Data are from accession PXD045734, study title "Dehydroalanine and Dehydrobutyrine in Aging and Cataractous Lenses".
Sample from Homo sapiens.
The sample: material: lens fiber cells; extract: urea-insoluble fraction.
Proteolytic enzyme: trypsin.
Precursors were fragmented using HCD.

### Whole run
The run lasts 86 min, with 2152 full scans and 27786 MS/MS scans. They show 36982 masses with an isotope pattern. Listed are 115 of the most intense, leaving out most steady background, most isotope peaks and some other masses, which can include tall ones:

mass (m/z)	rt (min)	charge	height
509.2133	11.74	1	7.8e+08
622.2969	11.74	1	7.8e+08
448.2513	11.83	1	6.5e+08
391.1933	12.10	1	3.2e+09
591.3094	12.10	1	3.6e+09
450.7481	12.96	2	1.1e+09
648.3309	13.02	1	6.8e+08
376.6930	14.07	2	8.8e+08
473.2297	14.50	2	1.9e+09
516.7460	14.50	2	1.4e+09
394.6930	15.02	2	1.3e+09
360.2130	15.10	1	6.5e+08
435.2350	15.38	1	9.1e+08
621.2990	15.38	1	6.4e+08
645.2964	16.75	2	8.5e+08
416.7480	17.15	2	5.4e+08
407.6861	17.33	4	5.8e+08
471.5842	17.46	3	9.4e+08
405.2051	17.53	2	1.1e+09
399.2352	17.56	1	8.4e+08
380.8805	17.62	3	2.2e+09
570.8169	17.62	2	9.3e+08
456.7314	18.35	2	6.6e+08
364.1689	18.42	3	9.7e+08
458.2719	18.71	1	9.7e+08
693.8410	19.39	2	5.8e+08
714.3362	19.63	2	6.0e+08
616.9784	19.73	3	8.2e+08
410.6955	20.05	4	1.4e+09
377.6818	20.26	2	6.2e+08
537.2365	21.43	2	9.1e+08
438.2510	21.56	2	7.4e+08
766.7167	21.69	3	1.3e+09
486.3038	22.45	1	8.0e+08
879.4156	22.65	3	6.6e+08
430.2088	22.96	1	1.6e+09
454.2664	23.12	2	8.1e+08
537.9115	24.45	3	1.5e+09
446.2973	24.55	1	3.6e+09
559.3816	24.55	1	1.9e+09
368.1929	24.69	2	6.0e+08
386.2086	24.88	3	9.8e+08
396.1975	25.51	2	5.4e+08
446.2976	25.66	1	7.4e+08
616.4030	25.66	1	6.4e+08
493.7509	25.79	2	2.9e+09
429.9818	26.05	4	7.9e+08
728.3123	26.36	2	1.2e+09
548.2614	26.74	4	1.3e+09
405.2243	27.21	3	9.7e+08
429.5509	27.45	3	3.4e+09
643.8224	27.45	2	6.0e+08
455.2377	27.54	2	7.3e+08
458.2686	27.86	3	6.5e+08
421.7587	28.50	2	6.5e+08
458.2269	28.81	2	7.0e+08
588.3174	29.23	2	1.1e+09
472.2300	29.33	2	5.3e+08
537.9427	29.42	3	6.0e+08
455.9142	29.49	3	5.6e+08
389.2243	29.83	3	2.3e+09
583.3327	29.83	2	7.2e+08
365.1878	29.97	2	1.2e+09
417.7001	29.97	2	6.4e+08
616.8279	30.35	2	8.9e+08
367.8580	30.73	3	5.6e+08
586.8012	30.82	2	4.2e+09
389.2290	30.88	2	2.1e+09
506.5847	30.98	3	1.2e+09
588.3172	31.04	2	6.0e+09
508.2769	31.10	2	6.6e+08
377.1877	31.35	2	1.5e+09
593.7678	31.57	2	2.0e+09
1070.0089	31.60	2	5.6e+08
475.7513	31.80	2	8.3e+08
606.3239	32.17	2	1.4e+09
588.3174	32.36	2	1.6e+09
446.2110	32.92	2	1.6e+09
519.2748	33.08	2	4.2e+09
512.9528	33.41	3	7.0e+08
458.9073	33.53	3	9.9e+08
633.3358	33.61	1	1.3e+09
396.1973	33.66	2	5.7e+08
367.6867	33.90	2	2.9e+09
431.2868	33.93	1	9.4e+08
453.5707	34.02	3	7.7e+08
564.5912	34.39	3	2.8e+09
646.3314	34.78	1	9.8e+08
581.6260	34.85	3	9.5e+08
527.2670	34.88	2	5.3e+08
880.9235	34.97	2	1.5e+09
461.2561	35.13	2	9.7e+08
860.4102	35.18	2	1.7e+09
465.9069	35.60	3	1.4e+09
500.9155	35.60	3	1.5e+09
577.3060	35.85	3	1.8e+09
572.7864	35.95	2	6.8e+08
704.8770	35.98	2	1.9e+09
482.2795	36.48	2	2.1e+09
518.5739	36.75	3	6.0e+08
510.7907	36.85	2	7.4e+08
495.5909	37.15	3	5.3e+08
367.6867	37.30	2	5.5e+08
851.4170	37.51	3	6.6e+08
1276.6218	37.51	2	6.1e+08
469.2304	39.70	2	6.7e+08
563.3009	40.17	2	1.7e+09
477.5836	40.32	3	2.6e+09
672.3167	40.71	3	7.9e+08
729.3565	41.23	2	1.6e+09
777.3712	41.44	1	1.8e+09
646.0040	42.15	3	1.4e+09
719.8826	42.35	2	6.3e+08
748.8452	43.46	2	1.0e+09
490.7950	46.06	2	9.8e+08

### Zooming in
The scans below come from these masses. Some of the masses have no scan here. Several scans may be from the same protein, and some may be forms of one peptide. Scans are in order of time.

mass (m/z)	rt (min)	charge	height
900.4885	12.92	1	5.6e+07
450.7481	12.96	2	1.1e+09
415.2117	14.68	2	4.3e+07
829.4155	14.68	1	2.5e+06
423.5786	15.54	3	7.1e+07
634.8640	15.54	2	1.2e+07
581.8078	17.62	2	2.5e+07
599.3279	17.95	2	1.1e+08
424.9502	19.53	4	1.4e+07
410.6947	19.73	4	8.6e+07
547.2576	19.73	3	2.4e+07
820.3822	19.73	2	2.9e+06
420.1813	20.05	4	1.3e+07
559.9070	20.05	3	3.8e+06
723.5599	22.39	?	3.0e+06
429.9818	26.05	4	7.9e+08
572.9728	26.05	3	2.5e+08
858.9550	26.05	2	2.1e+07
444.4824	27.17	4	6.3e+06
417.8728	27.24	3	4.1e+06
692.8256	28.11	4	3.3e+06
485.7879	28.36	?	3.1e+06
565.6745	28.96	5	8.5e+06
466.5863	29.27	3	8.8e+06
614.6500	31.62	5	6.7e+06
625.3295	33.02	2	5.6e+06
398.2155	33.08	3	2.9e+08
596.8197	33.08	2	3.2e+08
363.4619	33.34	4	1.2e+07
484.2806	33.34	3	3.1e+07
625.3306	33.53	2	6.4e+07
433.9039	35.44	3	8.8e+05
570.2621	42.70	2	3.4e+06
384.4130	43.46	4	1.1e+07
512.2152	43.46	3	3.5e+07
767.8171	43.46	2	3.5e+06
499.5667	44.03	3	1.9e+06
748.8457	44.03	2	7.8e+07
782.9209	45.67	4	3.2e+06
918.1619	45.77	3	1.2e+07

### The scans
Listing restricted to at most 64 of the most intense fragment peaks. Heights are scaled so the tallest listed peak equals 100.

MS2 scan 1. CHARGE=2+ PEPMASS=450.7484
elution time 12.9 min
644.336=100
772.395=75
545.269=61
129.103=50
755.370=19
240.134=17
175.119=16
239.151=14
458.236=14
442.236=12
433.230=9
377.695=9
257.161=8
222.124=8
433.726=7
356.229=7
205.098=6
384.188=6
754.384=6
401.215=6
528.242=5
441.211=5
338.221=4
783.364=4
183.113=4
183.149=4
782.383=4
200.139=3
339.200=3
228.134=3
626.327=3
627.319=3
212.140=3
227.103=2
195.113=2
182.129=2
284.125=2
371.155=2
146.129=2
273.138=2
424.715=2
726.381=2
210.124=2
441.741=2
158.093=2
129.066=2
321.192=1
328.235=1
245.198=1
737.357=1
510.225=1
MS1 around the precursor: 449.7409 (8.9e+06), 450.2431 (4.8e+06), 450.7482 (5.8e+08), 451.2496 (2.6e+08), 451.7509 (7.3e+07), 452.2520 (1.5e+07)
Sequence: KQVSGPER, firm, 99%
Source protein: Alpha-crystallin B chain (CRYAB, P02511)
Ions assigned: 644.336 [y6]; 772.395 [y7]; 545.269 [y5]; 755.370 [y7-NH3]; 240.134 [b2-NH3]; 175.119 [y1]; 239.151 [b2-H2O]; 458.236 [y4]; 442.236 [precursor-NH3^2]; 377.695 [y7-H2O^2]; 257.161 [b2]; 356.229 [b3]; 384.188 [y3-NH3]; 754.384 [y7-H2O]; 401.215 [y3]; 528.242 [y5-NH3]; 441.211 [y4-NH3]; 338.221 [b3-H2O]; 200.139 [internal QV-CO]; 339.200 [b3-NH3]; 228.134 [internal QV]; 626.327 [y6-H2O]; 227.103 [internal PE]; 284.125 [internal GPE]; 371.155 [internal SGPE]; 273.138 [y5^2]; 726.381 [b7]; 441.741 [precursor-H2O^2]; 158.093 [y1-NH3]; 328.235 [a3]

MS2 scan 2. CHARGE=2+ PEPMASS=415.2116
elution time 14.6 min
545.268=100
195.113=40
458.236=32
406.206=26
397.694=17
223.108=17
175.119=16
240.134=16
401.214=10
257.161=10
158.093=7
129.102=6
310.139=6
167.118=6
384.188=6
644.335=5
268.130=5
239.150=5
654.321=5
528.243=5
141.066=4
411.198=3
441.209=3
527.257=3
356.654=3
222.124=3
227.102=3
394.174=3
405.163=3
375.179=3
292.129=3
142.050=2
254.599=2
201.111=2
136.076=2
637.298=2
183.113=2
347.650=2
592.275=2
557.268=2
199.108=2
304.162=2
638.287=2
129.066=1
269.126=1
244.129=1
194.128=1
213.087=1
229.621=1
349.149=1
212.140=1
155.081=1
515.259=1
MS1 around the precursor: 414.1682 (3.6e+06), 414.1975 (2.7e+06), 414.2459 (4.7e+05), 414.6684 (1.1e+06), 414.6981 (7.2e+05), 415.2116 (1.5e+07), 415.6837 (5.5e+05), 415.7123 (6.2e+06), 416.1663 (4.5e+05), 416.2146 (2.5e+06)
Relative to scan 1, this peptide measures about 71.07 Da lighter. Shared peaks include that scan's y1, y3, y4, y5 and y6.
Sequence: [+57.0215]-QVSGPER, good, 90%
Source protein: Alpha-crystallin B chain (CRYAB, P02511)
Ions assigned: 545.268 [y5]; 458.236 [y4]; 406.206 [precursor-H2O^2]; 175.119 [y1]; 401.214 [y3]; 257.161 [a2]; 158.093 [a1]; 384.188 [y3-NH3]; 644.335 [y6]; 268.130 [b2-NH3]; 528.243 [y5-NH3]; 411.198 [b4-H2O]; 441.209 [y4-NH3]; 527.257 [y5-H2O]; 227.102 [internal PE]; 637.298 [b6-H2O]; 199.108 [internal PE-CO]; 304.162 [y2]; 244.129 [internal VSG]; 229.621 [y4^2]; 155.081 [internal GP]

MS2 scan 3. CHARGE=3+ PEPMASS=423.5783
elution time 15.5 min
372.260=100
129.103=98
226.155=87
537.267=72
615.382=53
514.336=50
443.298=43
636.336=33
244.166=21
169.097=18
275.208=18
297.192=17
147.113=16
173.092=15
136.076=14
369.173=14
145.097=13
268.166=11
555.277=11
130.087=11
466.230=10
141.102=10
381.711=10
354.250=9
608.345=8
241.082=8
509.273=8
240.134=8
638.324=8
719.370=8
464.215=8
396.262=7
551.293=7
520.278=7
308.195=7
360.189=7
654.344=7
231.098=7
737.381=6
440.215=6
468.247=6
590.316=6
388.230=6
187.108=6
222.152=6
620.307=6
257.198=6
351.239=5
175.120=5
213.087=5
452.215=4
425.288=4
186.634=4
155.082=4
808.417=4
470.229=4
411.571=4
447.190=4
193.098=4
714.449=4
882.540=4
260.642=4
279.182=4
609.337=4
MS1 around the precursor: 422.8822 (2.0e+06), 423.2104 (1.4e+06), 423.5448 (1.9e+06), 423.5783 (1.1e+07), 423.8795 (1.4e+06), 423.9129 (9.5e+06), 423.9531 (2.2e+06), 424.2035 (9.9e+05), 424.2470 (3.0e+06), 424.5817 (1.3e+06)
Sequence: EEKPAVTAAPKK, firm, 99%
Source protein: Alpha-crystallin B chain (CRYAB, P02511)
Ions assigned: 372.260 [y3]; 129.103 [y1-H2O]; 226.155 [internal KP]; 537.267 [b5-H2O]; 615.382 [y6]; 514.336 [y5]; 443.298 [y4]; 636.336 [b6-H2O]; 169.097 [internal PA]; 275.208 [y2]; 297.192 [internal KPA]; 147.113 [y1]; 173.092 [internal TA]; 369.173 [b3-H2O]; 145.097 [internal TA-CO]; 268.166 [internal PAV]; 555.277 [b5]; 130.087 [y1-NH3]; 466.230 [b4-H2O]; 141.102 [internal PA-CO]; 354.250 [y3-H2O]; 241.082 [b2-H2O]; 240.134 [internal AAP]; 396.262 [internal KPAV]; 308.195 [y6^2]; 654.344 [b6]; 231.098 [a2]; 737.381 [b7-H2O]; 222.152 [y4^2]; 257.198 [y2-H2O]; 425.288 [y4-H2O]; 186.634 [y3^2]; 155.082 [internal TA-H2O]; 808.417 [b8-H2O]; 714.449 [y7]; 882.540 [y9]

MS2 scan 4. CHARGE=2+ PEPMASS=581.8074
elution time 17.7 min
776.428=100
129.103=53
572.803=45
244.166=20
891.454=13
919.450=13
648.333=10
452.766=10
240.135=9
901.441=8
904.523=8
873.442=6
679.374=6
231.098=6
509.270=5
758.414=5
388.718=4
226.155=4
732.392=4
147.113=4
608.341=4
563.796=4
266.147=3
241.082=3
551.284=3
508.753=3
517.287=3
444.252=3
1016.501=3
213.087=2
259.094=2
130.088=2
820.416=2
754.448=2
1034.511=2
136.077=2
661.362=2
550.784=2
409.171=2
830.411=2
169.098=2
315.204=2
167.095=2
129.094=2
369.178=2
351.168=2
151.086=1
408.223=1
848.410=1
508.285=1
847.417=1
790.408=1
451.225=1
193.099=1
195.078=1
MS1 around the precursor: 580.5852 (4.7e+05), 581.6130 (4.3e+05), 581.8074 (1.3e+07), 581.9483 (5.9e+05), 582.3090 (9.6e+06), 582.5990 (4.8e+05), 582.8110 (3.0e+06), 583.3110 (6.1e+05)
Sequence: no confident match

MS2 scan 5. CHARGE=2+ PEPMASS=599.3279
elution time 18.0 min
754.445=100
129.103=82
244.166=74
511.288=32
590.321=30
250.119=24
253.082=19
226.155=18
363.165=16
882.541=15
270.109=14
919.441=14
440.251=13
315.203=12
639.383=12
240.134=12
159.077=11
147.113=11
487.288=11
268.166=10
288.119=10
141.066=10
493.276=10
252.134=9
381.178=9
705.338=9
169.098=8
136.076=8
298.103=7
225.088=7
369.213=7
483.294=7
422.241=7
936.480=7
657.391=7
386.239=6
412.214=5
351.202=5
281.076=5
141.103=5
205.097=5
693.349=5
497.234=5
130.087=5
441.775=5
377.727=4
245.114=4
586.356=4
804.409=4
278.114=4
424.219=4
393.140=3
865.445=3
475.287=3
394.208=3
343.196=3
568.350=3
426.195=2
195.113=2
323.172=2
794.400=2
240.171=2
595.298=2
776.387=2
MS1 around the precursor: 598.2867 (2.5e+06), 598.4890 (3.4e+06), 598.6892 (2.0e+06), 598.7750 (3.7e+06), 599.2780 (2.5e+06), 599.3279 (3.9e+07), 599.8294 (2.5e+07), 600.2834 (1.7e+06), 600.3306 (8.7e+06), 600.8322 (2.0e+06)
Sequence: [+57.0215]-EEKPAVTAAPK, tentative, 45%; else EE[+57.0215]KPAVTAAPK, speculative, 20%; else E[+57.0215]EKPAVTAAPK, speculative, 10%; else none of these, speculative, 25%
The doubt is over which residue is modified.
Source protein: Alpha-crystallin B chain (CRYAB, P02511), if the peptide is right
Ions assigned (best match): 754.445 [y8]; 129.103 [y1-H2O]; 244.166 [y2]; 511.288 [internal PAVTAA]; 590.321 [precursor-H2O^2]; 226.155 [y2-H2O]; 882.541 [y9]; 440.251 [internal PAVTA]; 315.203 [y3]; 639.383 [y7-H2O]; 240.134 [internal AAP]; 159.077 [a1]; 147.113 [y1]; 487.288 [y5]; 268.166 [internal PAV]; 288.119 [a2]; 169.098 [internal PA]; 298.103 [b2-H2O]; 369.213 [y4-NH3]; 936.480 [b9-H2O]; 657.391 [y7]; 386.239 [y4]; 141.103 [internal PA-CO]; 130.087 [y1-NH3]; 441.775 [y9^2]; 377.727 [y8^2]; 586.356 [y6]; 865.445 [b8-H2O]; 343.196 [internal AVTA]; 568.350 [y6-H2O]; 426.195 [b3-H2O]; 794.400 [b7-H2O]

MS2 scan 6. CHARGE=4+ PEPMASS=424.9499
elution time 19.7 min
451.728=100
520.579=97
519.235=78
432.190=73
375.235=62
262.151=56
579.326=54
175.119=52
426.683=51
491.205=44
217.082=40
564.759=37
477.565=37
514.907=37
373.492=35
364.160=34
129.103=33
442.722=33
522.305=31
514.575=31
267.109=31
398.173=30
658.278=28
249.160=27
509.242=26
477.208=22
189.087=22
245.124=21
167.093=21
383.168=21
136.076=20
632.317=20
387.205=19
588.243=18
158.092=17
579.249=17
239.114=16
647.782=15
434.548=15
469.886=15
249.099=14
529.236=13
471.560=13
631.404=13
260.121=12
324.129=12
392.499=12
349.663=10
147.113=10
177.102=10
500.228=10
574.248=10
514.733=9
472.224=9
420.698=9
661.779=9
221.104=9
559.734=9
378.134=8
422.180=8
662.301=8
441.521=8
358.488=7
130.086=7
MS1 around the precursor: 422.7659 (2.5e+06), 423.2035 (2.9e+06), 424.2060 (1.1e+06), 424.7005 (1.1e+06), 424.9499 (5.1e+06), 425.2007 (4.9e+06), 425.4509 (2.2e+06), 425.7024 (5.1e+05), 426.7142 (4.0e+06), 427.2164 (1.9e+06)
Sequence: HEERQDEH[+57.0215]GFISR, tentative, 60%; else HEERQDE[+57.0215]HGFISR, speculative, 10%; else none of these, speculative, 30%
The doubt is over which residue is modified.
Source protein: Alpha-crystallin B chain (CRYAB, P02511), if the peptide is right
Ions assigned (best match): 451.728 [y7^2]; 520.579 [y12^3]; 375.235 [y3]; 262.151 [y2]; 579.326 [y5]; 175.119 [y1]; 564.759 [y9-NH3^2]; 477.565 [y11^3]; 373.492 [b8^3]; 442.722 [y7-H2O^2]; 522.305 [y4]; 267.109 [b2]; 398.173 [b6^2]; 509.242 [y8^2]; 245.124 [y2-NH3]; 387.205 [y6^2]; 588.243 [b9^2]; 158.092 [y1-NH3]; 239.114 [a2]; 434.548 [y10^3]; 249.099 [b2-H2O]; 529.236 [internal ERQD]; 324.129 [internal EH[+57.0215]]; 392.499 [b9^3]; 420.698 [precursor-NH3^4]; 661.779 [b10^2]; 559.734 [b8^2]; 662.301 [b5-H2O]; 441.521 [b10^3]

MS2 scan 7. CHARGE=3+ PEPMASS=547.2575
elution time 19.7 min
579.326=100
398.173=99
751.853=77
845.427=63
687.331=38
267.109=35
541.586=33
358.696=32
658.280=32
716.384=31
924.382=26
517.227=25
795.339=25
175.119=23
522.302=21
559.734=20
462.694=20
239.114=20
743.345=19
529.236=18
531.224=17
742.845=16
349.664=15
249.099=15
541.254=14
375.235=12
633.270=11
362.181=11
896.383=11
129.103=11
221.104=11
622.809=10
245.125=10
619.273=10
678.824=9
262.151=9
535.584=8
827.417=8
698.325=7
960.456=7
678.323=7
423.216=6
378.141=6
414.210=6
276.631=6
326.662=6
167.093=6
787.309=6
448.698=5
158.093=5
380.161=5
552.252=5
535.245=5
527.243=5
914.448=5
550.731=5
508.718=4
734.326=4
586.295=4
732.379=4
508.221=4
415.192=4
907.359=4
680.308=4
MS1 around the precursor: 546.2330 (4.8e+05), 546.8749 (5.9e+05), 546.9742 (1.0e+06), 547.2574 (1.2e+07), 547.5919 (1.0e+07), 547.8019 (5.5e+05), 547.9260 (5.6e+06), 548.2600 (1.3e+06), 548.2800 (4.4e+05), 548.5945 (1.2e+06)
Sequence: HEERQDEHGFISR, firm, 99%
Source protein: Alpha-crystallin B chain (CRYAB, P02511)
Ions assigned: 579.326 [y5]; 398.173 [b6^2]; 751.853 [y12^2]; 845.427 [y7]; 687.331 [y11^2]; 267.109 [b2]; 541.586 [precursor-NH3^3]; 358.696 [y6^2]; 716.384 [y6]; 924.382 [b7]; 795.339 [b6]; 175.119 [y1]; 522.302 [y4]; 559.734 [b9^2]; 462.694 [b7^2]; 239.114 [a2]; 743.345 [y12-NH3^2]; 529.236 [internal ERQD]; 531.224 [b8^2]; 742.845 [y12-H2O^2]; 249.099 [b2-H2O]; 541.254 [precursor-H2O^3]; 375.235 [y3]; 633.270 [b10^2]; 896.383 [a7]; 622.809 [y10^2]; 245.125 [y2-NH3]; 678.824 [y11-NH3^2]; 262.151 [y2]; 827.417 [y7-H2O]; 960.456 [y8]; 678.323 [y11-H2O^2]; 423.216 [y7^2]; 378.141 [b3-H2O]; 414.210 [y7-H2O^2]; 276.631 [b4^2]; 158.093 [y1-NH3]; 552.252 [b4]; 550.731 [b9-H2O^2]; 415.192 [internal EER]; 907.359 [b7-NH3]; 680.308 [b5]

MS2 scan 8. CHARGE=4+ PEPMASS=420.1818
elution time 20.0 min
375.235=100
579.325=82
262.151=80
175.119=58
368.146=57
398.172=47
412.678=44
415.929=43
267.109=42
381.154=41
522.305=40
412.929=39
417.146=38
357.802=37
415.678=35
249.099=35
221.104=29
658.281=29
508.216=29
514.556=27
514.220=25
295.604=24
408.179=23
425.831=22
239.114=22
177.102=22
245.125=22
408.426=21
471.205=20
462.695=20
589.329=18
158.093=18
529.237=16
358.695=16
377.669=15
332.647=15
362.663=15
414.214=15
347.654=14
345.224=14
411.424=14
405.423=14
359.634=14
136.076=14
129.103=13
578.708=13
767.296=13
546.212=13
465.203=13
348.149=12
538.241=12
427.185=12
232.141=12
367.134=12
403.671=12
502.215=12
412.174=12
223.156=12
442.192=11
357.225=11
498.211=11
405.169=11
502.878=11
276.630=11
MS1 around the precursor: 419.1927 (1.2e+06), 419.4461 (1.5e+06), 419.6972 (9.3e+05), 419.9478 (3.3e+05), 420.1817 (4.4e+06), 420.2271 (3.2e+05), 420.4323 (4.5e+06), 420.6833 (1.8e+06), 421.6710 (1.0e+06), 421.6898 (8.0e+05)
Against scan 7, the neutral mass is about 37.95 Da heavier. Shared peaks include scan 7's b2, y1, y2, y3, y4, y5 and y6^2. Shifted by that mass, divided by the ion's charge: scan 7's b4^2 to 295.604, b6^2 to 417.146, b9^2 to 578.708.
Sequence: HEERQDEHGFISR and a calcium ion in place of two protons (+37.947 Da), position not fixed by the fragments, good, 90%
Source protein: Alpha-crystallin B chain (CRYAB, P02511)
Ions assigned: 375.235 [y3]; 579.325 [y5]; 262.151 [y2]; 175.119 [y1]; 415.929 [precursor-NH3^4]; 267.109 [b2]; 522.305 [y4]; 417.146 [b6^2]; 415.678 [precursor-H2O^4]; 249.099 [b2-H2O]; 514.556 [y12^3 13C]; 514.220 [y12^3]; 295.604 [b4^2]; 239.114 [a2]; 245.125 [y2-NH3]; 471.205 [y11^3]; 158.093 [y1-NH3]; 529.237 [internal RQDE]; 358.695 [y6^2]; 414.214 [y7-H2O^2]; 359.634 [b5^2]; 578.708 [b9^2]; 367.134 [b8^3]; 357.225 [y3-H2O]

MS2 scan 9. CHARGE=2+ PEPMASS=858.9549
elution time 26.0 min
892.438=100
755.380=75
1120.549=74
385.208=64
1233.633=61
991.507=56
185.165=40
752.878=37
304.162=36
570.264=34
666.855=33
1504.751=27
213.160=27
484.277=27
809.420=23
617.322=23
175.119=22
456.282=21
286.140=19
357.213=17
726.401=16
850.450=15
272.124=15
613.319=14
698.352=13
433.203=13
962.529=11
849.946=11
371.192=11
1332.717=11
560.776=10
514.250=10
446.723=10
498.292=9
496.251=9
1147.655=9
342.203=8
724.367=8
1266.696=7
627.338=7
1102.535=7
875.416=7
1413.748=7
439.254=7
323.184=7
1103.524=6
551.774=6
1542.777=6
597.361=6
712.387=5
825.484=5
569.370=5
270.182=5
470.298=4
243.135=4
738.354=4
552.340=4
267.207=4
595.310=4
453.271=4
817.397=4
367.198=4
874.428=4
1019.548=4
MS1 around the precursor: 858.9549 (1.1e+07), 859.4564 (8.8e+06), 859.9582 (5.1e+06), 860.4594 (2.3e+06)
Sequence: VLGDVIEVHGKHEER, firm, 99%
Source protein: Alpha-crystallin B chain (CRYAB, P02511)
Ions assigned: 892.438 [y7]; 755.380 [y6]; 1120.549 [y9]; 385.208 [b4]; 1233.633 [y10]; 991.507 [y8]; 185.165 [a2]; 752.878 [y13^2]; 304.162 [y2]; 570.264 [y4]; 666.855 [y11^2]; 1504.751 [y13]; 213.160 [b2]; 484.277 [b5]; 809.420 [y14^2]; 617.322 [y10^2]; 175.119 [y1]; 456.282 [a5]; 286.140 [internal LGD]; 357.213 [a4]; 726.401 [b7]; 850.450 [precursor-H2O^2 13C]; 272.124 [internal GDV]; 698.352 [y5]; 433.203 [y3]; 962.529 [b9]; 849.946 [precursor-H2O^2]; 560.776 [y9^2]; 446.723 [y7^2]; 1147.655 [b11]; 342.203 [internal VIE]; 724.367 [y12^2]; 1266.696 [b12-H2O]; 1102.535 [y9-H2O]; 875.416 [y7-NH3]; 1413.748 [b13]; 323.184 [internal HGK]; 1103.524 [y9-NH3]; 551.774 [y9-H2O^2]; 597.361 [b6]; 270.182 [b3]; 243.135 [internal IE]; 738.354 [y6-NH3]; 367.198 [b4-H2O]; 874.428 [y7-H2O]; 1019.548 [b10]

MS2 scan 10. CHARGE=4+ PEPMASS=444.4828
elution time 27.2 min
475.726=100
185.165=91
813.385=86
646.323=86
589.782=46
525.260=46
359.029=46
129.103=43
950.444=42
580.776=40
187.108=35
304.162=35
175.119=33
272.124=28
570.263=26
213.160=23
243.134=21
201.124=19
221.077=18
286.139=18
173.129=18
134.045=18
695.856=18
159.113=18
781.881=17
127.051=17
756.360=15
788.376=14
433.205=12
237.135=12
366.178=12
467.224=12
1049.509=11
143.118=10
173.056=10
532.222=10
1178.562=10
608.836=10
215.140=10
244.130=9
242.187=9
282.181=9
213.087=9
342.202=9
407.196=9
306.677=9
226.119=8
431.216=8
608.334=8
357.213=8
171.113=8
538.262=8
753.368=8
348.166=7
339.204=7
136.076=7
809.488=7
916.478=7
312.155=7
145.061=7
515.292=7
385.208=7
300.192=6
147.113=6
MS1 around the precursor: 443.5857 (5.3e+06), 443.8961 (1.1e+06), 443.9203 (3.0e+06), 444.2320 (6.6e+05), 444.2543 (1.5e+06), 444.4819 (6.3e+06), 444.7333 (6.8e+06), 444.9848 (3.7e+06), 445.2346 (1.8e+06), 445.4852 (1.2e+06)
Compared with scan 9, the neutral mass is about 58.01 Da heavier. Shared peaks include that scan's b2, b4, y1, y2, y3 and y4. Shifted by that mass, divided by the ion's charge: that scan's y5 to 756.360, y6 to 813.385, y7 to 950.444, y7^2 to 475.726, y8 to 1049.509.
Sequence: VLGDVIEVHGK[+58.0055]HEER, fair, 75%; else none of these, speculative, 25%
Source protein: Alpha-crystallin B chain (CRYAB, P02511), if the peptide is right
Ions assigned: 475.726 [y7^2]; 185.165 [a2]; 813.385 [y6]; 646.323 [y10^2]; 589.782 [y9^2]; 525.260 [y8^2]; 950.444 [y7]; 580.776 [y9-H2O^2]; 304.162 [y2]; 175.119 [y1]; 272.124 [internal GDV]; 570.263 [y4]; 213.160 [b2]; 243.134 [internal IE]; 286.139 [internal LGD]; 695.856 [y11^2]; 781.881 [y13^2]; 756.360 [y5]; 433.205 [y3]; 237.135 [internal VH]; 366.178 [internal EVH]; 1049.509 [y8]; 143.118 [internal LG-CO]; 173.056 [internal GD]; 1178.562 [y9]; 215.140 [internal IE-CO]; 244.130 [internal GK[+58.0055]]; 242.187 [a3]; 342.202 [internal VIE]; 407.196 [y6^2]; 431.216 [y10^3]; 357.213 [a4]; 171.113 [internal LG]; 753.368 [y12^2]; 348.166 [internal EVH-H2O]; 145.061 [internal GD-CO]; 385.208 [b4]

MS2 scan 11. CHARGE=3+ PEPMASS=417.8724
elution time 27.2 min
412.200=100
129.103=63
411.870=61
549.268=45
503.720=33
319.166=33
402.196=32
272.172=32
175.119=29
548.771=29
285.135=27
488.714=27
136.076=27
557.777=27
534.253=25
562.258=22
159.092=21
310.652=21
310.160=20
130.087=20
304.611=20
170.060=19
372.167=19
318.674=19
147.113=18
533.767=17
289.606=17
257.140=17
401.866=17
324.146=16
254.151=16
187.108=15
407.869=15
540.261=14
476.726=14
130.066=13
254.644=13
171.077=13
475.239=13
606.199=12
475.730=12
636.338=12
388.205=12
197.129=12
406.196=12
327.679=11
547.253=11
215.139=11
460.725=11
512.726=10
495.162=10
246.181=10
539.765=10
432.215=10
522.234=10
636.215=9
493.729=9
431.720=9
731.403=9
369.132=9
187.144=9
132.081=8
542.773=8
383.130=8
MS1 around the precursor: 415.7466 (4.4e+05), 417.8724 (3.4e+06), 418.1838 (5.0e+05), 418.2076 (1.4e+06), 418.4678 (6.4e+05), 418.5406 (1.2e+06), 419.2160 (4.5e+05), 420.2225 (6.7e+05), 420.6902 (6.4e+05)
Sequence: HFSPEELKVK and a calcium ion in place of two protons (+37.947 Da), position not fixed by the fragments, good, 90%
Source protein: Alpha-crystallin B chain (CRYAB, P02511)
Ions assigned: 412.200 [precursor-NH3^3]; 129.103 [y1-H2O]; 411.870 [precursor-H2O^3]; 549.268 [y9-NH3^2]; 503.720 [b8^2]; 319.166 [y5-NH3^2]; 548.771 [y9-H2O^2]; 285.135 [b2]; 557.777 [y9^2]; 130.087 [y1-NH3]; 372.167 [b3]; 318.674 [y5-H2O^2]; 147.113 [y1]; 257.140 [a2]; 475.239 [y8-H2O^2]; 475.730 [y8-NH3^2]; 636.338 [y5-H2O]; 327.679 [y5^2]; 246.181 [y2]; 432.215 [y7-NH3^2]; 431.720 [y7-H2O^2]; 383.130 [b6^2]

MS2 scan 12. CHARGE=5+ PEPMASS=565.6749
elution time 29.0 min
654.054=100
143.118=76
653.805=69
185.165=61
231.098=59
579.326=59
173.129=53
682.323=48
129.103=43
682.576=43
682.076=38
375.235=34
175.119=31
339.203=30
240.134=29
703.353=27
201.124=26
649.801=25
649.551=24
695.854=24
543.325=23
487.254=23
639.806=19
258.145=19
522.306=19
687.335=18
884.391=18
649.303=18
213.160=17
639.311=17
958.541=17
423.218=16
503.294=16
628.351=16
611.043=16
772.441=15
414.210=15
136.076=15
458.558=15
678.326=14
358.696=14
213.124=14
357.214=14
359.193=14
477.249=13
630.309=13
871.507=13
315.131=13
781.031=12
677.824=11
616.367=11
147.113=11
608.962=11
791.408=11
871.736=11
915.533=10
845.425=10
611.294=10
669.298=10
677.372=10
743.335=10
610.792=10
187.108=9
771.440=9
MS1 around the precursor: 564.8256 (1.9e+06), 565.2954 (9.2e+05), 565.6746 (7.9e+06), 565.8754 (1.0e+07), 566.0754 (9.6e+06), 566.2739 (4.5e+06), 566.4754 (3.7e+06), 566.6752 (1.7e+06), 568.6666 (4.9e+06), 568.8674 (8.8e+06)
Sequence: VLGDVIEVHGKHEERQDEHGFISR with a calcium ion in place of two protons (+37.947 Da) (unlocalised), tentative, 40%; else none of these, tentative, 60%
Source protein: Alpha-crystallin B chain (CRYAB, P02511), if the peptide is right
Ions assigned: 185.165 [a2]; 579.326 [y5]; 375.235 [y3]; 175.119 [y1]; 522.306 [y4]; 687.335 [y11^2]; 213.160 [b2]; 423.218 [y7^2]; 414.210 [y7-H2O^2]; 458.558 [y11^3]; 678.326 [y11-H2O^2]; 358.696 [y6^2]; 781.031 [y19^3]; 608.962 [y15^3]; 845.425 [y7]; 743.335 [y18^3]

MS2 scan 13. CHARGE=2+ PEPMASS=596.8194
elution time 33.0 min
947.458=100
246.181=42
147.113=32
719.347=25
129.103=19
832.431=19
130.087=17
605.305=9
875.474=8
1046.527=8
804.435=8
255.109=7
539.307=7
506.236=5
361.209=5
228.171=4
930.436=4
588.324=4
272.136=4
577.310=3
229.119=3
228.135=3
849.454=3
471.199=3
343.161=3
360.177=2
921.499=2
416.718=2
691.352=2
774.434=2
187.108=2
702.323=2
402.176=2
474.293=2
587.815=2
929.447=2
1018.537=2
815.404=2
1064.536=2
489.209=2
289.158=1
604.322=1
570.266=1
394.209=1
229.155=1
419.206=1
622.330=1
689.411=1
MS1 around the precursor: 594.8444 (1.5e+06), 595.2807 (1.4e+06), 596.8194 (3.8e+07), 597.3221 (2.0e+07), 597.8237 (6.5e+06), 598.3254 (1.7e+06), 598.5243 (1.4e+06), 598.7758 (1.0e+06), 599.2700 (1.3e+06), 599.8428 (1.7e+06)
Sequence: DRFSVNLDVK, firm, 99%
Source protein: Alpha-crystallin B chain (CRYAB, P02511)
Ions assigned: 947.458 [b8]; 246.181 [y2]; 147.113 [y1]; 719.347 [b6]; 129.103 [y1-H2O]; 832.431 [b7]; 130.087 [y1-NH3]; 605.305 [b5]; 1046.527 [b9]; 804.435 [a7]; 255.109 [b2-NH3]; 539.307 [y9^2]; 506.236 [b4]; 361.209 [y3]; 228.171 [y2-H2O]; 930.436 [b8-NH3]; 272.136 [b2]; 577.310 [a5]; 229.119 [internal LD]; 228.135 [internal NL]; 343.161 [internal NLD]; 360.177 [b6^2]; 921.499 [y8]; 416.718 [b7^2]; 691.352 [a6]; 774.434 [y7]; 187.108 [internal SV]; 702.323 [b6-NH3]; 402.176 [b3-NH3]; 474.293 [y4]; 587.815 [precursor-H2O^2]; 929.447 [b8-H2O]; 1018.537 [a9]; 815.404 [b7-NH3]; 489.209 [b4-NH3]; 229.155 [y2-NH3]; 419.206 [b3]

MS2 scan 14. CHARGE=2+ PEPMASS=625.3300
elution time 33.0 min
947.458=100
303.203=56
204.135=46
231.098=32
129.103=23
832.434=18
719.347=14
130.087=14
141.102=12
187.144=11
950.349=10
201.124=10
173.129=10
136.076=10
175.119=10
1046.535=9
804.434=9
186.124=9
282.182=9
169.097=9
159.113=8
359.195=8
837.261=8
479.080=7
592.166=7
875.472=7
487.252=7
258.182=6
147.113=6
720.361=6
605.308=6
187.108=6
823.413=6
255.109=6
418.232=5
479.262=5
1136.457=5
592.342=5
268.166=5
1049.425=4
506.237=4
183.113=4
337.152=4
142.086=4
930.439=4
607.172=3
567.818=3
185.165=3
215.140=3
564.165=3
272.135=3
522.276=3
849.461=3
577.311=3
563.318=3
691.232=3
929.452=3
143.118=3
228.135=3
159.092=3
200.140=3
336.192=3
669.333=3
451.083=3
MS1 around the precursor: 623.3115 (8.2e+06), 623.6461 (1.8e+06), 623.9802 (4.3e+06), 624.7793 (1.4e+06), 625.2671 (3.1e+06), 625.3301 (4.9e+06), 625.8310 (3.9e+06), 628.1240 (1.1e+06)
Sequence: not identified

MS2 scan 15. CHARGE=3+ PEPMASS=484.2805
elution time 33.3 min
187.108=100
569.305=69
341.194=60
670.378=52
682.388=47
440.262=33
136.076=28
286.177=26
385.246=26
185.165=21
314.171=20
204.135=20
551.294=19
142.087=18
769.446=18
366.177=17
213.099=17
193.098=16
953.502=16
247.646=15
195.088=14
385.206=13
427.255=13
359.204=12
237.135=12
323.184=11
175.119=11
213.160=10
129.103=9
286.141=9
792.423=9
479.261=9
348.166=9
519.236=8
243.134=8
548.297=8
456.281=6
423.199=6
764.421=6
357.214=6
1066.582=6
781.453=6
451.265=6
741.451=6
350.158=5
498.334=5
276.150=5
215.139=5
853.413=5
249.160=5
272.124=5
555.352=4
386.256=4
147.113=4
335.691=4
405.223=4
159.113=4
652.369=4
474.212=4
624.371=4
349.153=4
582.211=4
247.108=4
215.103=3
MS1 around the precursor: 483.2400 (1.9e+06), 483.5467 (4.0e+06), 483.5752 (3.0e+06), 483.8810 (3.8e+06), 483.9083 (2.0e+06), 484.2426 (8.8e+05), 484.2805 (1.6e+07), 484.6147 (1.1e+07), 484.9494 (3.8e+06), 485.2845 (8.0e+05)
Sequence: VK[+58.0055]VLGDVIEVHGK, fair, 70%; else none of these, speculative, 30%
Source protein: Alpha-crystallin B chain (CRYAB, P02511), if the peptide is right
Ions assigned: 187.108 [y2-NH3]; 569.305 [y5]; 341.194 [y3]; 670.378 [b6]; 682.388 [y6]; 440.262 [y4]; 286.177 [b2]; 385.246 [b3]; 185.165 [internal VL-CO]; 204.135 [y2]; 551.294 [y5-H2O]; 769.446 [b7]; 366.177 [internal EVH]; 953.502 [y9]; 195.088 [internal HG]; 385.206 [internal VLGD]; 237.135 [internal VH]; 323.184 [y3-H2O]; 213.160 [internal VL]; 129.103 [y1-H2O]; 286.141 [internal LGD]; 479.261 [internal IEVH]; 348.166 [internal EVH-H2O]; 243.134 [internal IE]; 456.281 [internal K[+58.0055]VLG]; 423.199 [internal EVHG]; 1066.582 [y10]; 781.453 [y7]; 741.451 [a7]; 498.334 [b4]; 276.150 [y5-H2O^2]; 215.139 [internal IE-CO]; 272.124 [internal GDV]; 555.352 [b5]; 147.113 [y1]; 335.691 [b6^2]; 652.369 [b6-H2O]; 215.103 [internal DV]

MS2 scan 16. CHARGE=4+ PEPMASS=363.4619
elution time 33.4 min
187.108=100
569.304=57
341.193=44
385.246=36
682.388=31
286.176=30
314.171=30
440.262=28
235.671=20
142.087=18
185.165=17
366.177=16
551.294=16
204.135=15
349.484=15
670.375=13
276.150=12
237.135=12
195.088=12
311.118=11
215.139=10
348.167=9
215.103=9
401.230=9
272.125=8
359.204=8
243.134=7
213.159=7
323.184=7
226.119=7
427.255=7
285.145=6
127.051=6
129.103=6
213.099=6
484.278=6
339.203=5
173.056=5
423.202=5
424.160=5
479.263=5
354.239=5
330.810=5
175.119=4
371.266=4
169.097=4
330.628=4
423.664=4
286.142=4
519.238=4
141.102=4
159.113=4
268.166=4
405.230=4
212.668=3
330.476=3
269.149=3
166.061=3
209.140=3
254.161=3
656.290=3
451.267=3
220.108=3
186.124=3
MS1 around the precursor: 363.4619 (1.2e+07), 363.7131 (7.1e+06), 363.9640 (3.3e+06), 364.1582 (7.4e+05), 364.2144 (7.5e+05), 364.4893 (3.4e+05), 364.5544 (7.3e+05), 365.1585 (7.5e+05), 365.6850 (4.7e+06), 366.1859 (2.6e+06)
Sequence: VK[+58.0055]VLGDVIEVHGK, fair, 70%; else none of these, speculative, 30%
Source protein: Alpha-crystallin B chain (CRYAB, P02511), if the peptide is right
Ions assigned: 187.108 [y2-NH3]; 569.304 [y5]; 341.193 [y3]; 385.246 [b3]; 682.388 [y6]; 286.176 [b2]; 440.262 [y4]; 185.165 [internal VL-CO]; 366.177 [internal EVH]; 551.294 [y5-H2O]; 204.135 [y2]; 670.375 [b6]; 276.150 [y5-H2O^2]; 237.135 [internal VH]; 195.088 [internal HG]; 215.139 [internal IE-CO]; 348.167 [internal EVH-H2O]; 215.103 [internal DV]; 272.125 [internal GDV]; 359.204 [precursor-NH3^4]; 243.134 [internal IE]; 213.159 [internal VL]; 323.184 [y3-H2O]; 129.103 [y1-H2O]; 484.278 [precursor^3]; 173.056 [internal GD]; 423.202 [internal EVHG]; 479.263 [internal IEVH]; 286.142 [internal LGD]; 268.166 [b2-H2O]; 269.149 [b2-NH3]; 209.140 [internal VH-CO]; 186.124 [y2-H2O]

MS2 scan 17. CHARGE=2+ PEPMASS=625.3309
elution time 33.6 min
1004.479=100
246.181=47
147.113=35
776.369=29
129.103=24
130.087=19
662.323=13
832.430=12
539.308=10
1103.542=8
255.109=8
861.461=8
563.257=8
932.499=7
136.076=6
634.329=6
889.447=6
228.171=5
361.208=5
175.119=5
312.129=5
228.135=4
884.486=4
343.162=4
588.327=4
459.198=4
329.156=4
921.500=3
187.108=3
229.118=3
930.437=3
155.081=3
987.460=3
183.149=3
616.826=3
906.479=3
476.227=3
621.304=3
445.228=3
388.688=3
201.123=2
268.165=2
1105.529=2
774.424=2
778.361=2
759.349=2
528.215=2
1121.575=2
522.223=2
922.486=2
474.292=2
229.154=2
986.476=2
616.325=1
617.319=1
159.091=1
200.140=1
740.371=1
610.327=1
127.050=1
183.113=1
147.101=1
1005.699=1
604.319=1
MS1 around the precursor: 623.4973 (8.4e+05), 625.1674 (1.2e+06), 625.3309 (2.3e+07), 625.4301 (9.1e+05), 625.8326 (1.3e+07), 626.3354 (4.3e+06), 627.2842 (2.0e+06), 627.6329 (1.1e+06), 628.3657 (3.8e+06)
Compared with scan 13, the neutral mass is about 57.02 Da heavier. Shared peaks include scan 13's y1, y2, y3, y4, y7, y8 and y9^2. Shifted by that mass: scan 13's b2 to 329.156, b3 to 476.227, b4 to 563.257, b5 to 662.323, b6 to 776.369.
Sequence: [+57.0215]-DRFSVNLDVK, fair, 80%; else D[+57.0215]RFSVNLDVK, speculative, 5%
The doubt is over which residue is modified.
Source protein: Alpha-crystallin B chain (CRYAB, P02511)
Ions assigned (best match): 1004.479 [b8]; 246.181 [y2]; 147.113 [y1]; 776.369 [b6]; 129.103 [y1-H2O]; 130.087 [y1-NH3]; 662.323 [b5]; 539.308 [y9^2]; 1103.542 [b9]; 861.461 [a7]; 563.257 [b4]; 634.329 [a5]; 889.447 [b7]; 228.171 [y2-H2O]; 361.208 [y3]; 312.129 [b2-NH3]; 228.135 [internal NL]; 343.162 [internal NLD]; 588.327 [y5]; 459.198 [b3-NH3]; 329.156 [b2]; 921.500 [y8]; 187.108 [internal SV]; 229.118 [internal LD]; 987.460 [b8-NH3]; 616.826 [precursor-NH3^2]; 476.227 [b3]; 445.228 [b7^2]; 388.688 [b6^2]; 201.123 [internal LD-CO]; 774.424 [y7]; 759.349 [b6-NH3]; 474.292 [y4]; 229.154 [y2-NH3]; 986.476 [b8-H2O]; 616.325 [precursor-H2O^2]; 200.140 [internal NL-CO]

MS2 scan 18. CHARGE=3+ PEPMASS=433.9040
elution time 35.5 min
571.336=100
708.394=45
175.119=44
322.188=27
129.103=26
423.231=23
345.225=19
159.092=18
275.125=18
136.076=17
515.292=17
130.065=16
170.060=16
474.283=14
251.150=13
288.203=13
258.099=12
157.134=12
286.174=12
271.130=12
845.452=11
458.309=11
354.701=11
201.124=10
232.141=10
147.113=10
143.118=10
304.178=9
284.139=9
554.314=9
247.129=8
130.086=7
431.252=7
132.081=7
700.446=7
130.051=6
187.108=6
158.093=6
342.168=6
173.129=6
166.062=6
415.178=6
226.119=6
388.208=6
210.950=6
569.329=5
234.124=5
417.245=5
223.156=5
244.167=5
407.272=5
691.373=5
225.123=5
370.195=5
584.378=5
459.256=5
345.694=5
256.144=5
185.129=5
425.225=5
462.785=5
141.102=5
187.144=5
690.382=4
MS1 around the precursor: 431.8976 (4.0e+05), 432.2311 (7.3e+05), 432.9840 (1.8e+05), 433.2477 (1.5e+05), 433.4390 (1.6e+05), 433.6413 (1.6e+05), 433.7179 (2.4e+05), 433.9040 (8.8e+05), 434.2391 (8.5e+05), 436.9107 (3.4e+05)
Sequence: [+42.0106]-DIAIHHPWIR, firm, 99%
Source protein: Alpha-crystallin B chain (CRYAB, P02511)
Ions assigned: 571.336 [y4]; 708.394 [y5]; 175.119 [y1]; 322.188 [internal AIH]; 423.231 [y6^2]; 159.092 [imm. W]; 275.125 [internal HH]; 515.292 [y8^2]; 474.283 [y3]; 251.150 [internal IH]; 288.203 [y2]; 157.134 [internal IA-CO]; 286.174 [y4^2]; 271.130 [b2]; 845.452 [y6]; 354.701 [y5^2]; 284.139 [internal PW]; 554.314 [y4-NH3]; 247.129 [internal HH-CO]; 130.051 [a1]; 158.093 [y1-NH3]; 342.168 [b3]; 388.208 [internal IHH]; 223.156 [internal IH-CO]; 691.373 [y5-NH3]; 256.144 [internal PW-CO]; 185.129 [internal IA]

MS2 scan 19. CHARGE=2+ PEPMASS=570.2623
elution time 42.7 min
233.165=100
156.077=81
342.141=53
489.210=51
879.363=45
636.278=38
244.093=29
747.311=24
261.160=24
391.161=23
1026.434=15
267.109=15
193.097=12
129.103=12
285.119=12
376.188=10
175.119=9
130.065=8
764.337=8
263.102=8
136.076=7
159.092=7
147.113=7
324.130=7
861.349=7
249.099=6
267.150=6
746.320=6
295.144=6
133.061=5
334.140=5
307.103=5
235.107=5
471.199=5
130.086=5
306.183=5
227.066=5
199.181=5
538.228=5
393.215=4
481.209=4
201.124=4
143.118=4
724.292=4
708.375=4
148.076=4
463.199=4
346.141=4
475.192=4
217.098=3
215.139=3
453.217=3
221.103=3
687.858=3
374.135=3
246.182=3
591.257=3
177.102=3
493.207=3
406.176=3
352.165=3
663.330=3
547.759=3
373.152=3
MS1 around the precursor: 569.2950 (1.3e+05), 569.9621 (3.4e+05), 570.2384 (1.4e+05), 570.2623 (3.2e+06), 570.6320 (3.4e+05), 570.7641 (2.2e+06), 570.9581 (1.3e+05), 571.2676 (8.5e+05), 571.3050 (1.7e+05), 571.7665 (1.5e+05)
Sequence: LFDQFFGEH, firm, 99%
Source protein: Alpha-crystallin B chain (CRYAB, P02511)
Ions assigned: 233.165 [a2]; 156.077 [y1]; 342.141 [y3]; 489.210 [y4]; 879.363 [y7]; 636.278 [y5]; 244.093 [internal DQ]; 747.311 [y6-NH3]; 261.160 [b2]; 391.161 [internal FDQ]; 1026.434 [y8]; 267.109 [y2-H2O]; 285.119 [y2]; 376.188 [b3]; 764.337 [y6]; 263.102 [internal FD]; 324.130 [y3-H2O]; 861.349 [y7-H2O]; 267.150 [internal FF-CO]; 746.320 [y6-H2O]; 295.144 [internal FF]; 334.140 [internal FGE]; 235.107 [internal FD-CO]; 471.199 [y4-H2O]; 538.228 [internal FDQF]; 481.209 [internal FFGE]; 352.165 [internal FFG]

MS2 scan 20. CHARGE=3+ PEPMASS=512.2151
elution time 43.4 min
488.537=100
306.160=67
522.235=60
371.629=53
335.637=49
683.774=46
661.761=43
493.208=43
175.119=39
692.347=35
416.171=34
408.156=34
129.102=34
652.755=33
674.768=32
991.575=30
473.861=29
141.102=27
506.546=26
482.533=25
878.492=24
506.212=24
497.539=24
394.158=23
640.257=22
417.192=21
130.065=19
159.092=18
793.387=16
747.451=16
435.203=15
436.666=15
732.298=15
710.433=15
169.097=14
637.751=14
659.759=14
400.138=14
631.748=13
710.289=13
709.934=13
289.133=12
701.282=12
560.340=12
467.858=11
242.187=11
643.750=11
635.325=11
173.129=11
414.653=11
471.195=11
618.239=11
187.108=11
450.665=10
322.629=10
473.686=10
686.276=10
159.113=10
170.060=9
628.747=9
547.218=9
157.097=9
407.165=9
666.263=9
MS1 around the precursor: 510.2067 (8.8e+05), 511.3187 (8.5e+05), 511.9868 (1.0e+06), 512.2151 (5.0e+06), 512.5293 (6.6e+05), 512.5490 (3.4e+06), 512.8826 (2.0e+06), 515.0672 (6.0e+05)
Sequence: APSWFDTGLSEMR, carrying a calcium ion in place of two protons (+37.947 Da) at an undetermined site, good, 90%
Source protein: Alpha-crystallin B chain (CRYAB, P02511)
Ions assigned: 488.537 [y12^3]; 306.160 [y2]; 522.235 [y4]; 683.774 [y11^2]; 175.119 [y1]; 692.347 [y6]; 674.768 [y11-H2O^2]; 141.102 [a2]; 506.546 [precursor-NH3^3]; 506.212 [precursor-H2O^3]; 640.257 [y10^2]; 417.192 [y3-H2O]; 159.092 [imm. W]; 793.387 [y7]; 435.203 [y3]; 732.298 [y12^2]; 169.097 [b2]; 631.748 [y10-NH3^2]; 289.133 [y2-NH3]; 635.325 [y5]; 473.686 [y8^2]; 547.218 [y9^2]

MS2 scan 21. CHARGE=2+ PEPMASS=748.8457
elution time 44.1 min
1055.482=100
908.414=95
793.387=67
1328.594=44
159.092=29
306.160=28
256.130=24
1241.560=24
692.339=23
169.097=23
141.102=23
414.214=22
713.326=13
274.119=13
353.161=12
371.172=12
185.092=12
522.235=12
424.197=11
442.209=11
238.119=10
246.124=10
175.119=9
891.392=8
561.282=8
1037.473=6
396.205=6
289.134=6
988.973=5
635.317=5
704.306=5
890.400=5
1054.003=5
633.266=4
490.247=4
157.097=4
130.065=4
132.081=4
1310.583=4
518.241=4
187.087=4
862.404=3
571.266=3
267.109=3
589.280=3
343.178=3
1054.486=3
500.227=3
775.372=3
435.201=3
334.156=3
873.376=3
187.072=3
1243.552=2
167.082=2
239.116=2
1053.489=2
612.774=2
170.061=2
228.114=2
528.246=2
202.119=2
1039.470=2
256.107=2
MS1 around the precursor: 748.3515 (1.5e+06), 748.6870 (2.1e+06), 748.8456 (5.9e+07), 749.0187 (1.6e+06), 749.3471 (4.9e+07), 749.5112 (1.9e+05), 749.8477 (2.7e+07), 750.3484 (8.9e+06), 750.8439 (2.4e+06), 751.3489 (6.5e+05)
Relative to scan 20, this peptide measures about 37.95 Da lighter. Recurring here: that scan's b2, y1, y2, y3, y4, y5, y6 and y7. Moved by the same mass, divided by the ion's charge: scan 20's y9^2 to 528.246, y12^2 to 713.326.
Sequence: APSWFDTGLSEMR, firm, 99%
Source protein: Alpha-crystallin B chain (CRYAB, P02511)
Ions assigned: 1055.482 [y9]; 908.414 [y8]; 793.387 [y7]; 1328.594 [y11]; 159.092 [imm. W]; 306.160 [y2]; 256.130 [b3]; 1241.560 [y10]; 692.339 [y6]; 169.097 [b2]; 141.102 [a2]; 414.214 [a4]; 713.326 [y12^2]; 274.119 [internal SW]; 353.161 [internal PSW-H2O]; 371.172 [internal PSW]; 185.092 [internal PS]; 522.235 [y4]; 424.197 [b4-H2O]; 442.209 [b4]; 238.119 [b3-H2O]; 246.124 [internal SW-CO]; 175.119 [y1]; 891.392 [y8-NH3]; 561.282 [a5]; 1037.473 [y9-H2O]; 289.134 [y2-NH3]; 635.317 [y5]; 704.306 [b6]; 890.400 [y8-H2O]; 633.266 [internal PSWFD]; 157.097 [internal PS-CO]; 1310.583 [y11-H2O]; 518.241 [internal PSWF]; 571.266 [b5-H2O]; 589.280 [b5]; 775.372 [y7-H2O]; 435.201 [y3]; 334.156 [internal WF]; 167.082 [internal PS-H2O]; 612.774 [y10-NH3^2]; 528.246 [y9^2]; 256.107 [internal SW-H2O]

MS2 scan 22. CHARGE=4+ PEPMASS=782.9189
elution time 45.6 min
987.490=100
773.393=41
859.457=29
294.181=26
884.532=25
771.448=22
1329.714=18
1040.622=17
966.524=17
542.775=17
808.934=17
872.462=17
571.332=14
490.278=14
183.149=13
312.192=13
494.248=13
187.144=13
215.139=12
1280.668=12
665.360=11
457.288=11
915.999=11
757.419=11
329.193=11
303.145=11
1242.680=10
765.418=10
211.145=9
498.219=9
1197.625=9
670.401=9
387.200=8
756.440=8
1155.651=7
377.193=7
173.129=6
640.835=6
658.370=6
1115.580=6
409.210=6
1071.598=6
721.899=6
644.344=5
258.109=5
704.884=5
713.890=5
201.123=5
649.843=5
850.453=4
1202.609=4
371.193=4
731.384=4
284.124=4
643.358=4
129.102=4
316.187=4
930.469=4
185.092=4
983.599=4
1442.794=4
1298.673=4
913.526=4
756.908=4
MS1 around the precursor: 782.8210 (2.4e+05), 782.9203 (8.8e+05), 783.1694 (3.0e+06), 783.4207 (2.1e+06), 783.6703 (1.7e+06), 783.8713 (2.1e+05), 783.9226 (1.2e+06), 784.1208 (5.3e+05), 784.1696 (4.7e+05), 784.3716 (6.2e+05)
Sequence: [+57.0215]-YRIPADVDPLTITSSLSSDGVLTVNGPRK, fair, 70%; else none of these, speculative, 30%
Source protein: Alpha-crystallin B chain (CRYAB, P02511), if the peptide is right
Ions assigned: 987.490 [b8]; 773.393 [b6]; 859.457 [y17^2]; 294.181 [internal PLT-H2O]; 884.532 [y8]; 771.448 [y7]; 1329.714 [y13]; 1040.622 [y10]; 966.524 [y19^2]; 542.775 [b9^2]; 808.934 [y16^2]; 872.462 [b7]; 571.332 [y5]; 490.278 [b3]; 183.149 [internal IP-CO]; 312.192 [internal PLT]; 494.248 [b8^2]; 187.144 [internal LT-CO]; 215.139 [internal LT]; 1280.668 [b11-H2O]; 665.360 [y13^2]; 457.288 [y4]; 915.999 [y18^2]; 1242.680 [y12]; 765.418 [y15^2]; 211.145 [internal IP]; 498.219 [internal PADVD]; 1197.625 [b10]; 670.401 [y6]; 387.200 [b6^2]; 1155.651 [y11]; 377.193 [b2]; 173.129 [internal SL-CO]; 640.835 [b11-H2O^2]; 658.370 [b5]; 1071.598 [y21^2]; 721.899 [y14^2]; 201.123 [internal SL]; 649.843 [b11^2]; 850.453 [y17-H2O^2]; 284.124 [internal PAD]; 129.102 [y1-H2O]; 316.187 [internal TIT]; 983.599 [y9]; 1442.794 [y14]; 1298.673 [b11]; 756.908 [b13^2]

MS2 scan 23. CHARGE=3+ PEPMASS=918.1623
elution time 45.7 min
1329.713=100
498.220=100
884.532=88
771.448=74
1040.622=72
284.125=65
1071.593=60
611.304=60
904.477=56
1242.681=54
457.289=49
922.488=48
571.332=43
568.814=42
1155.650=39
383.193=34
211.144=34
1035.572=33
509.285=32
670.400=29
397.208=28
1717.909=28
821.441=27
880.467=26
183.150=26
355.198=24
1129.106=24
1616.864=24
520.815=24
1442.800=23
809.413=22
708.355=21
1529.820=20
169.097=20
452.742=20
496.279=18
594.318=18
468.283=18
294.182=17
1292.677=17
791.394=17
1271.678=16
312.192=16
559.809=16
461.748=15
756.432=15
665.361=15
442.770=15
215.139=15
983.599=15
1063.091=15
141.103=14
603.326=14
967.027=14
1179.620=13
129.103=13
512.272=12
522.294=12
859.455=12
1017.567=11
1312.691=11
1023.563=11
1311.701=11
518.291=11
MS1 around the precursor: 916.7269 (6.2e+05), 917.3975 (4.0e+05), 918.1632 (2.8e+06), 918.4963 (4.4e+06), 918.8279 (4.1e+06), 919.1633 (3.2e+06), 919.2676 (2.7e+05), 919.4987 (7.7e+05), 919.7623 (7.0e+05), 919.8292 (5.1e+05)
Sequence: IPADVDPLTITSSLSSDGVLTVNGPRK, fair, 75%; else PIADVDPLTITSSLSSDGVLTVNGPRK, speculative, 25%
These differ by one swap of neighbours.
Source protein: Alpha-crystallin B chain (CRYAB, P02511), if the peptide is right
Ions assigned (best match): 1329.713 [y13]; 498.220 [internal PADVD]; 884.532 [y8]; 771.448 [y7]; 1040.622 [y10]; 284.125 [internal PAD]; 1071.593 [y21^2]; 611.304 [b6]; 904.477 [b9-H2O]; 1242.681 [y12]; 457.289 [y4]; 922.488 [b9]; 571.332 [y5]; 1155.650 [y11]; 383.193 [internal PADV]; 211.144 [b2]; 1035.572 [b10]; 670.400 [y6]; 397.208 [b4]; 1717.909 [y17]; 821.441 [b8]; 880.467 [y26^3]; 183.150 [a2]; 1129.106 [y22^2]; 1616.864 [y16]; 520.815 [y10^2]; 1442.800 [y14]; 708.355 [b7]; 1529.820 [y15]; 169.097 [internal PA]; 496.279 [b5]; 468.283 [a5]; 294.182 [internal PLT-H2O]; 1292.677 [b13-H2O]; 1271.678 [y25^2]; 312.192 [internal PLT]; 665.361 [y13^2]; 442.770 [y8^2]; 215.139 [internal LT]; 983.599 [y9]; 141.103 [internal PA-CO]; 129.103 [y1-H2O]; 859.455 [y17^2]; 1017.567 [b10-H2O]; 1312.691 [y13-NH3]; 1311.701 [y13-H2O]

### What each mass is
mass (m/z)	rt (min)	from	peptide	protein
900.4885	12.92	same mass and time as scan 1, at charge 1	KQVSGPER	CRYAB
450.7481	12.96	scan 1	KQVSGPER	CRYAB
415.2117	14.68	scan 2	[+57.0215]-QVSGPER	CRYAB
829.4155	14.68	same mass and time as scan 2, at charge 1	[+57.0215]-QVSGPER	CRYAB
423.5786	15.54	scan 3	EEKPAVTAAPKK	CRYAB
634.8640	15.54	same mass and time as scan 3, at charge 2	EEKPAVTAAPKK	CRYAB
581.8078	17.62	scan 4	no label	-
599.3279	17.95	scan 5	[+57.0215]-EEKPAVTAAPK (only a guess)	CRYAB, if the peptide is right
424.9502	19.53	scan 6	HEERQDEH[+57.0215]GFISR (uncertain)	CRYAB, if the peptide is right
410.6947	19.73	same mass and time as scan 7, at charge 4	HEERQDEHGFISR	CRYAB
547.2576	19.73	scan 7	HEERQDEHGFISR	CRYAB
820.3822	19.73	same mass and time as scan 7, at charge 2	HEERQDEHGFISR	CRYAB
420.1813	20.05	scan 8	HEERQDEHGFISR + a calcium ion in place of two protons (+37.947 Da) (site open)	CRYAB
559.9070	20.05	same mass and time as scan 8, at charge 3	HEERQDEHGFISR and a calcium ion in place of two protons (+37.947 Da), position not fixed by the fragments	CRYAB
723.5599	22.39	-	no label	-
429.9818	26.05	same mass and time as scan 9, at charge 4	VLGDVIEVHGKHEER	CRYAB
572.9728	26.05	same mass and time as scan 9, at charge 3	VLGDVIEVHGKHEER	CRYAB
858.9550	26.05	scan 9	VLGDVIEVHGKHEER	CRYAB
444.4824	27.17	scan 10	VLGDVIEVHGK[+58.0055]HEER (uncertain)	CRYAB, if the peptide is right
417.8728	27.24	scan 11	HFSPEELKVK, carrying a calcium ion in place of two protons (+37.947 Da) at an undetermined site	CRYAB
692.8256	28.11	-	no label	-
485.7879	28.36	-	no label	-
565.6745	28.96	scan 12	VLGDVIEVHGKHEERQDEHGFISR and a calcium ion in place of two protons (+37.947 Da), position not fixed by the fragments (only a guess)	CRYAB, if the peptide is right
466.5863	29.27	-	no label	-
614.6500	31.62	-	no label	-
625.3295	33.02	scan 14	no label	-
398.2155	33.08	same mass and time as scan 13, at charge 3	DRFSVNLDVK	CRYAB
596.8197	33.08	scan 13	DRFSVNLDVK	CRYAB
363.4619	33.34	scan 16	VK[+58.0055]VLGDVIEVHGK (uncertain)	CRYAB, if the peptide is right
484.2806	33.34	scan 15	VK[+58.0055]VLGDVIEVHGK (uncertain)	CRYAB, if the peptide is right
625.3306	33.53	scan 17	[+57.0215]-DRFSVNLDVK (site uncertain)	CRYAB
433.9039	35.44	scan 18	[+42.0106]-DIAIHHPWIR	CRYAB
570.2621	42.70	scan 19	LFDQFFGEH	CRYAB
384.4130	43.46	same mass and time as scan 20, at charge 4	APSWFDTGLSEMR + a calcium ion in place of two protons (+37.947 Da) (site open)	CRYAB
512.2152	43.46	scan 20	APSWFDTGLSEMR plus a calcium ion in place of two protons (+37.947 Da), site not determined	CRYAB
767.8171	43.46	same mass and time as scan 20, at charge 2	APSWFDTGLSEMR and a calcium ion in place of two protons (+37.947 Da), position not fixed by the fragments	CRYAB
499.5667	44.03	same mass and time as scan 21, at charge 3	APSWFDTGLSEMR	CRYAB
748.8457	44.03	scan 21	APSWFDTGLSEMR	CRYAB
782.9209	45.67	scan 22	[+57.0215]-YRIPADVDPLTITSSLSSDGVLTVNGPRK (uncertain)	CRYAB, if the peptide is right
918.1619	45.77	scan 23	IPADVDPLTITSSLSSDGVLTVNGPRK (uncertain)	CRYAB, if the peptide is right

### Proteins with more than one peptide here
- Scans 1, 2, 3, 7, 8, 9, 11, 13, 17, 18, 19, 20 and 21: 10 peptides of Alpha-crystallin B chain (CRYAB, P02511). These scans cover residues 2-11, 23-31, 57-69, 73-116, 150-157 and 164-175 of its 175 residues. Scans 5, 6, 10, 12, 15, 16, 22 and 23 may belong here too.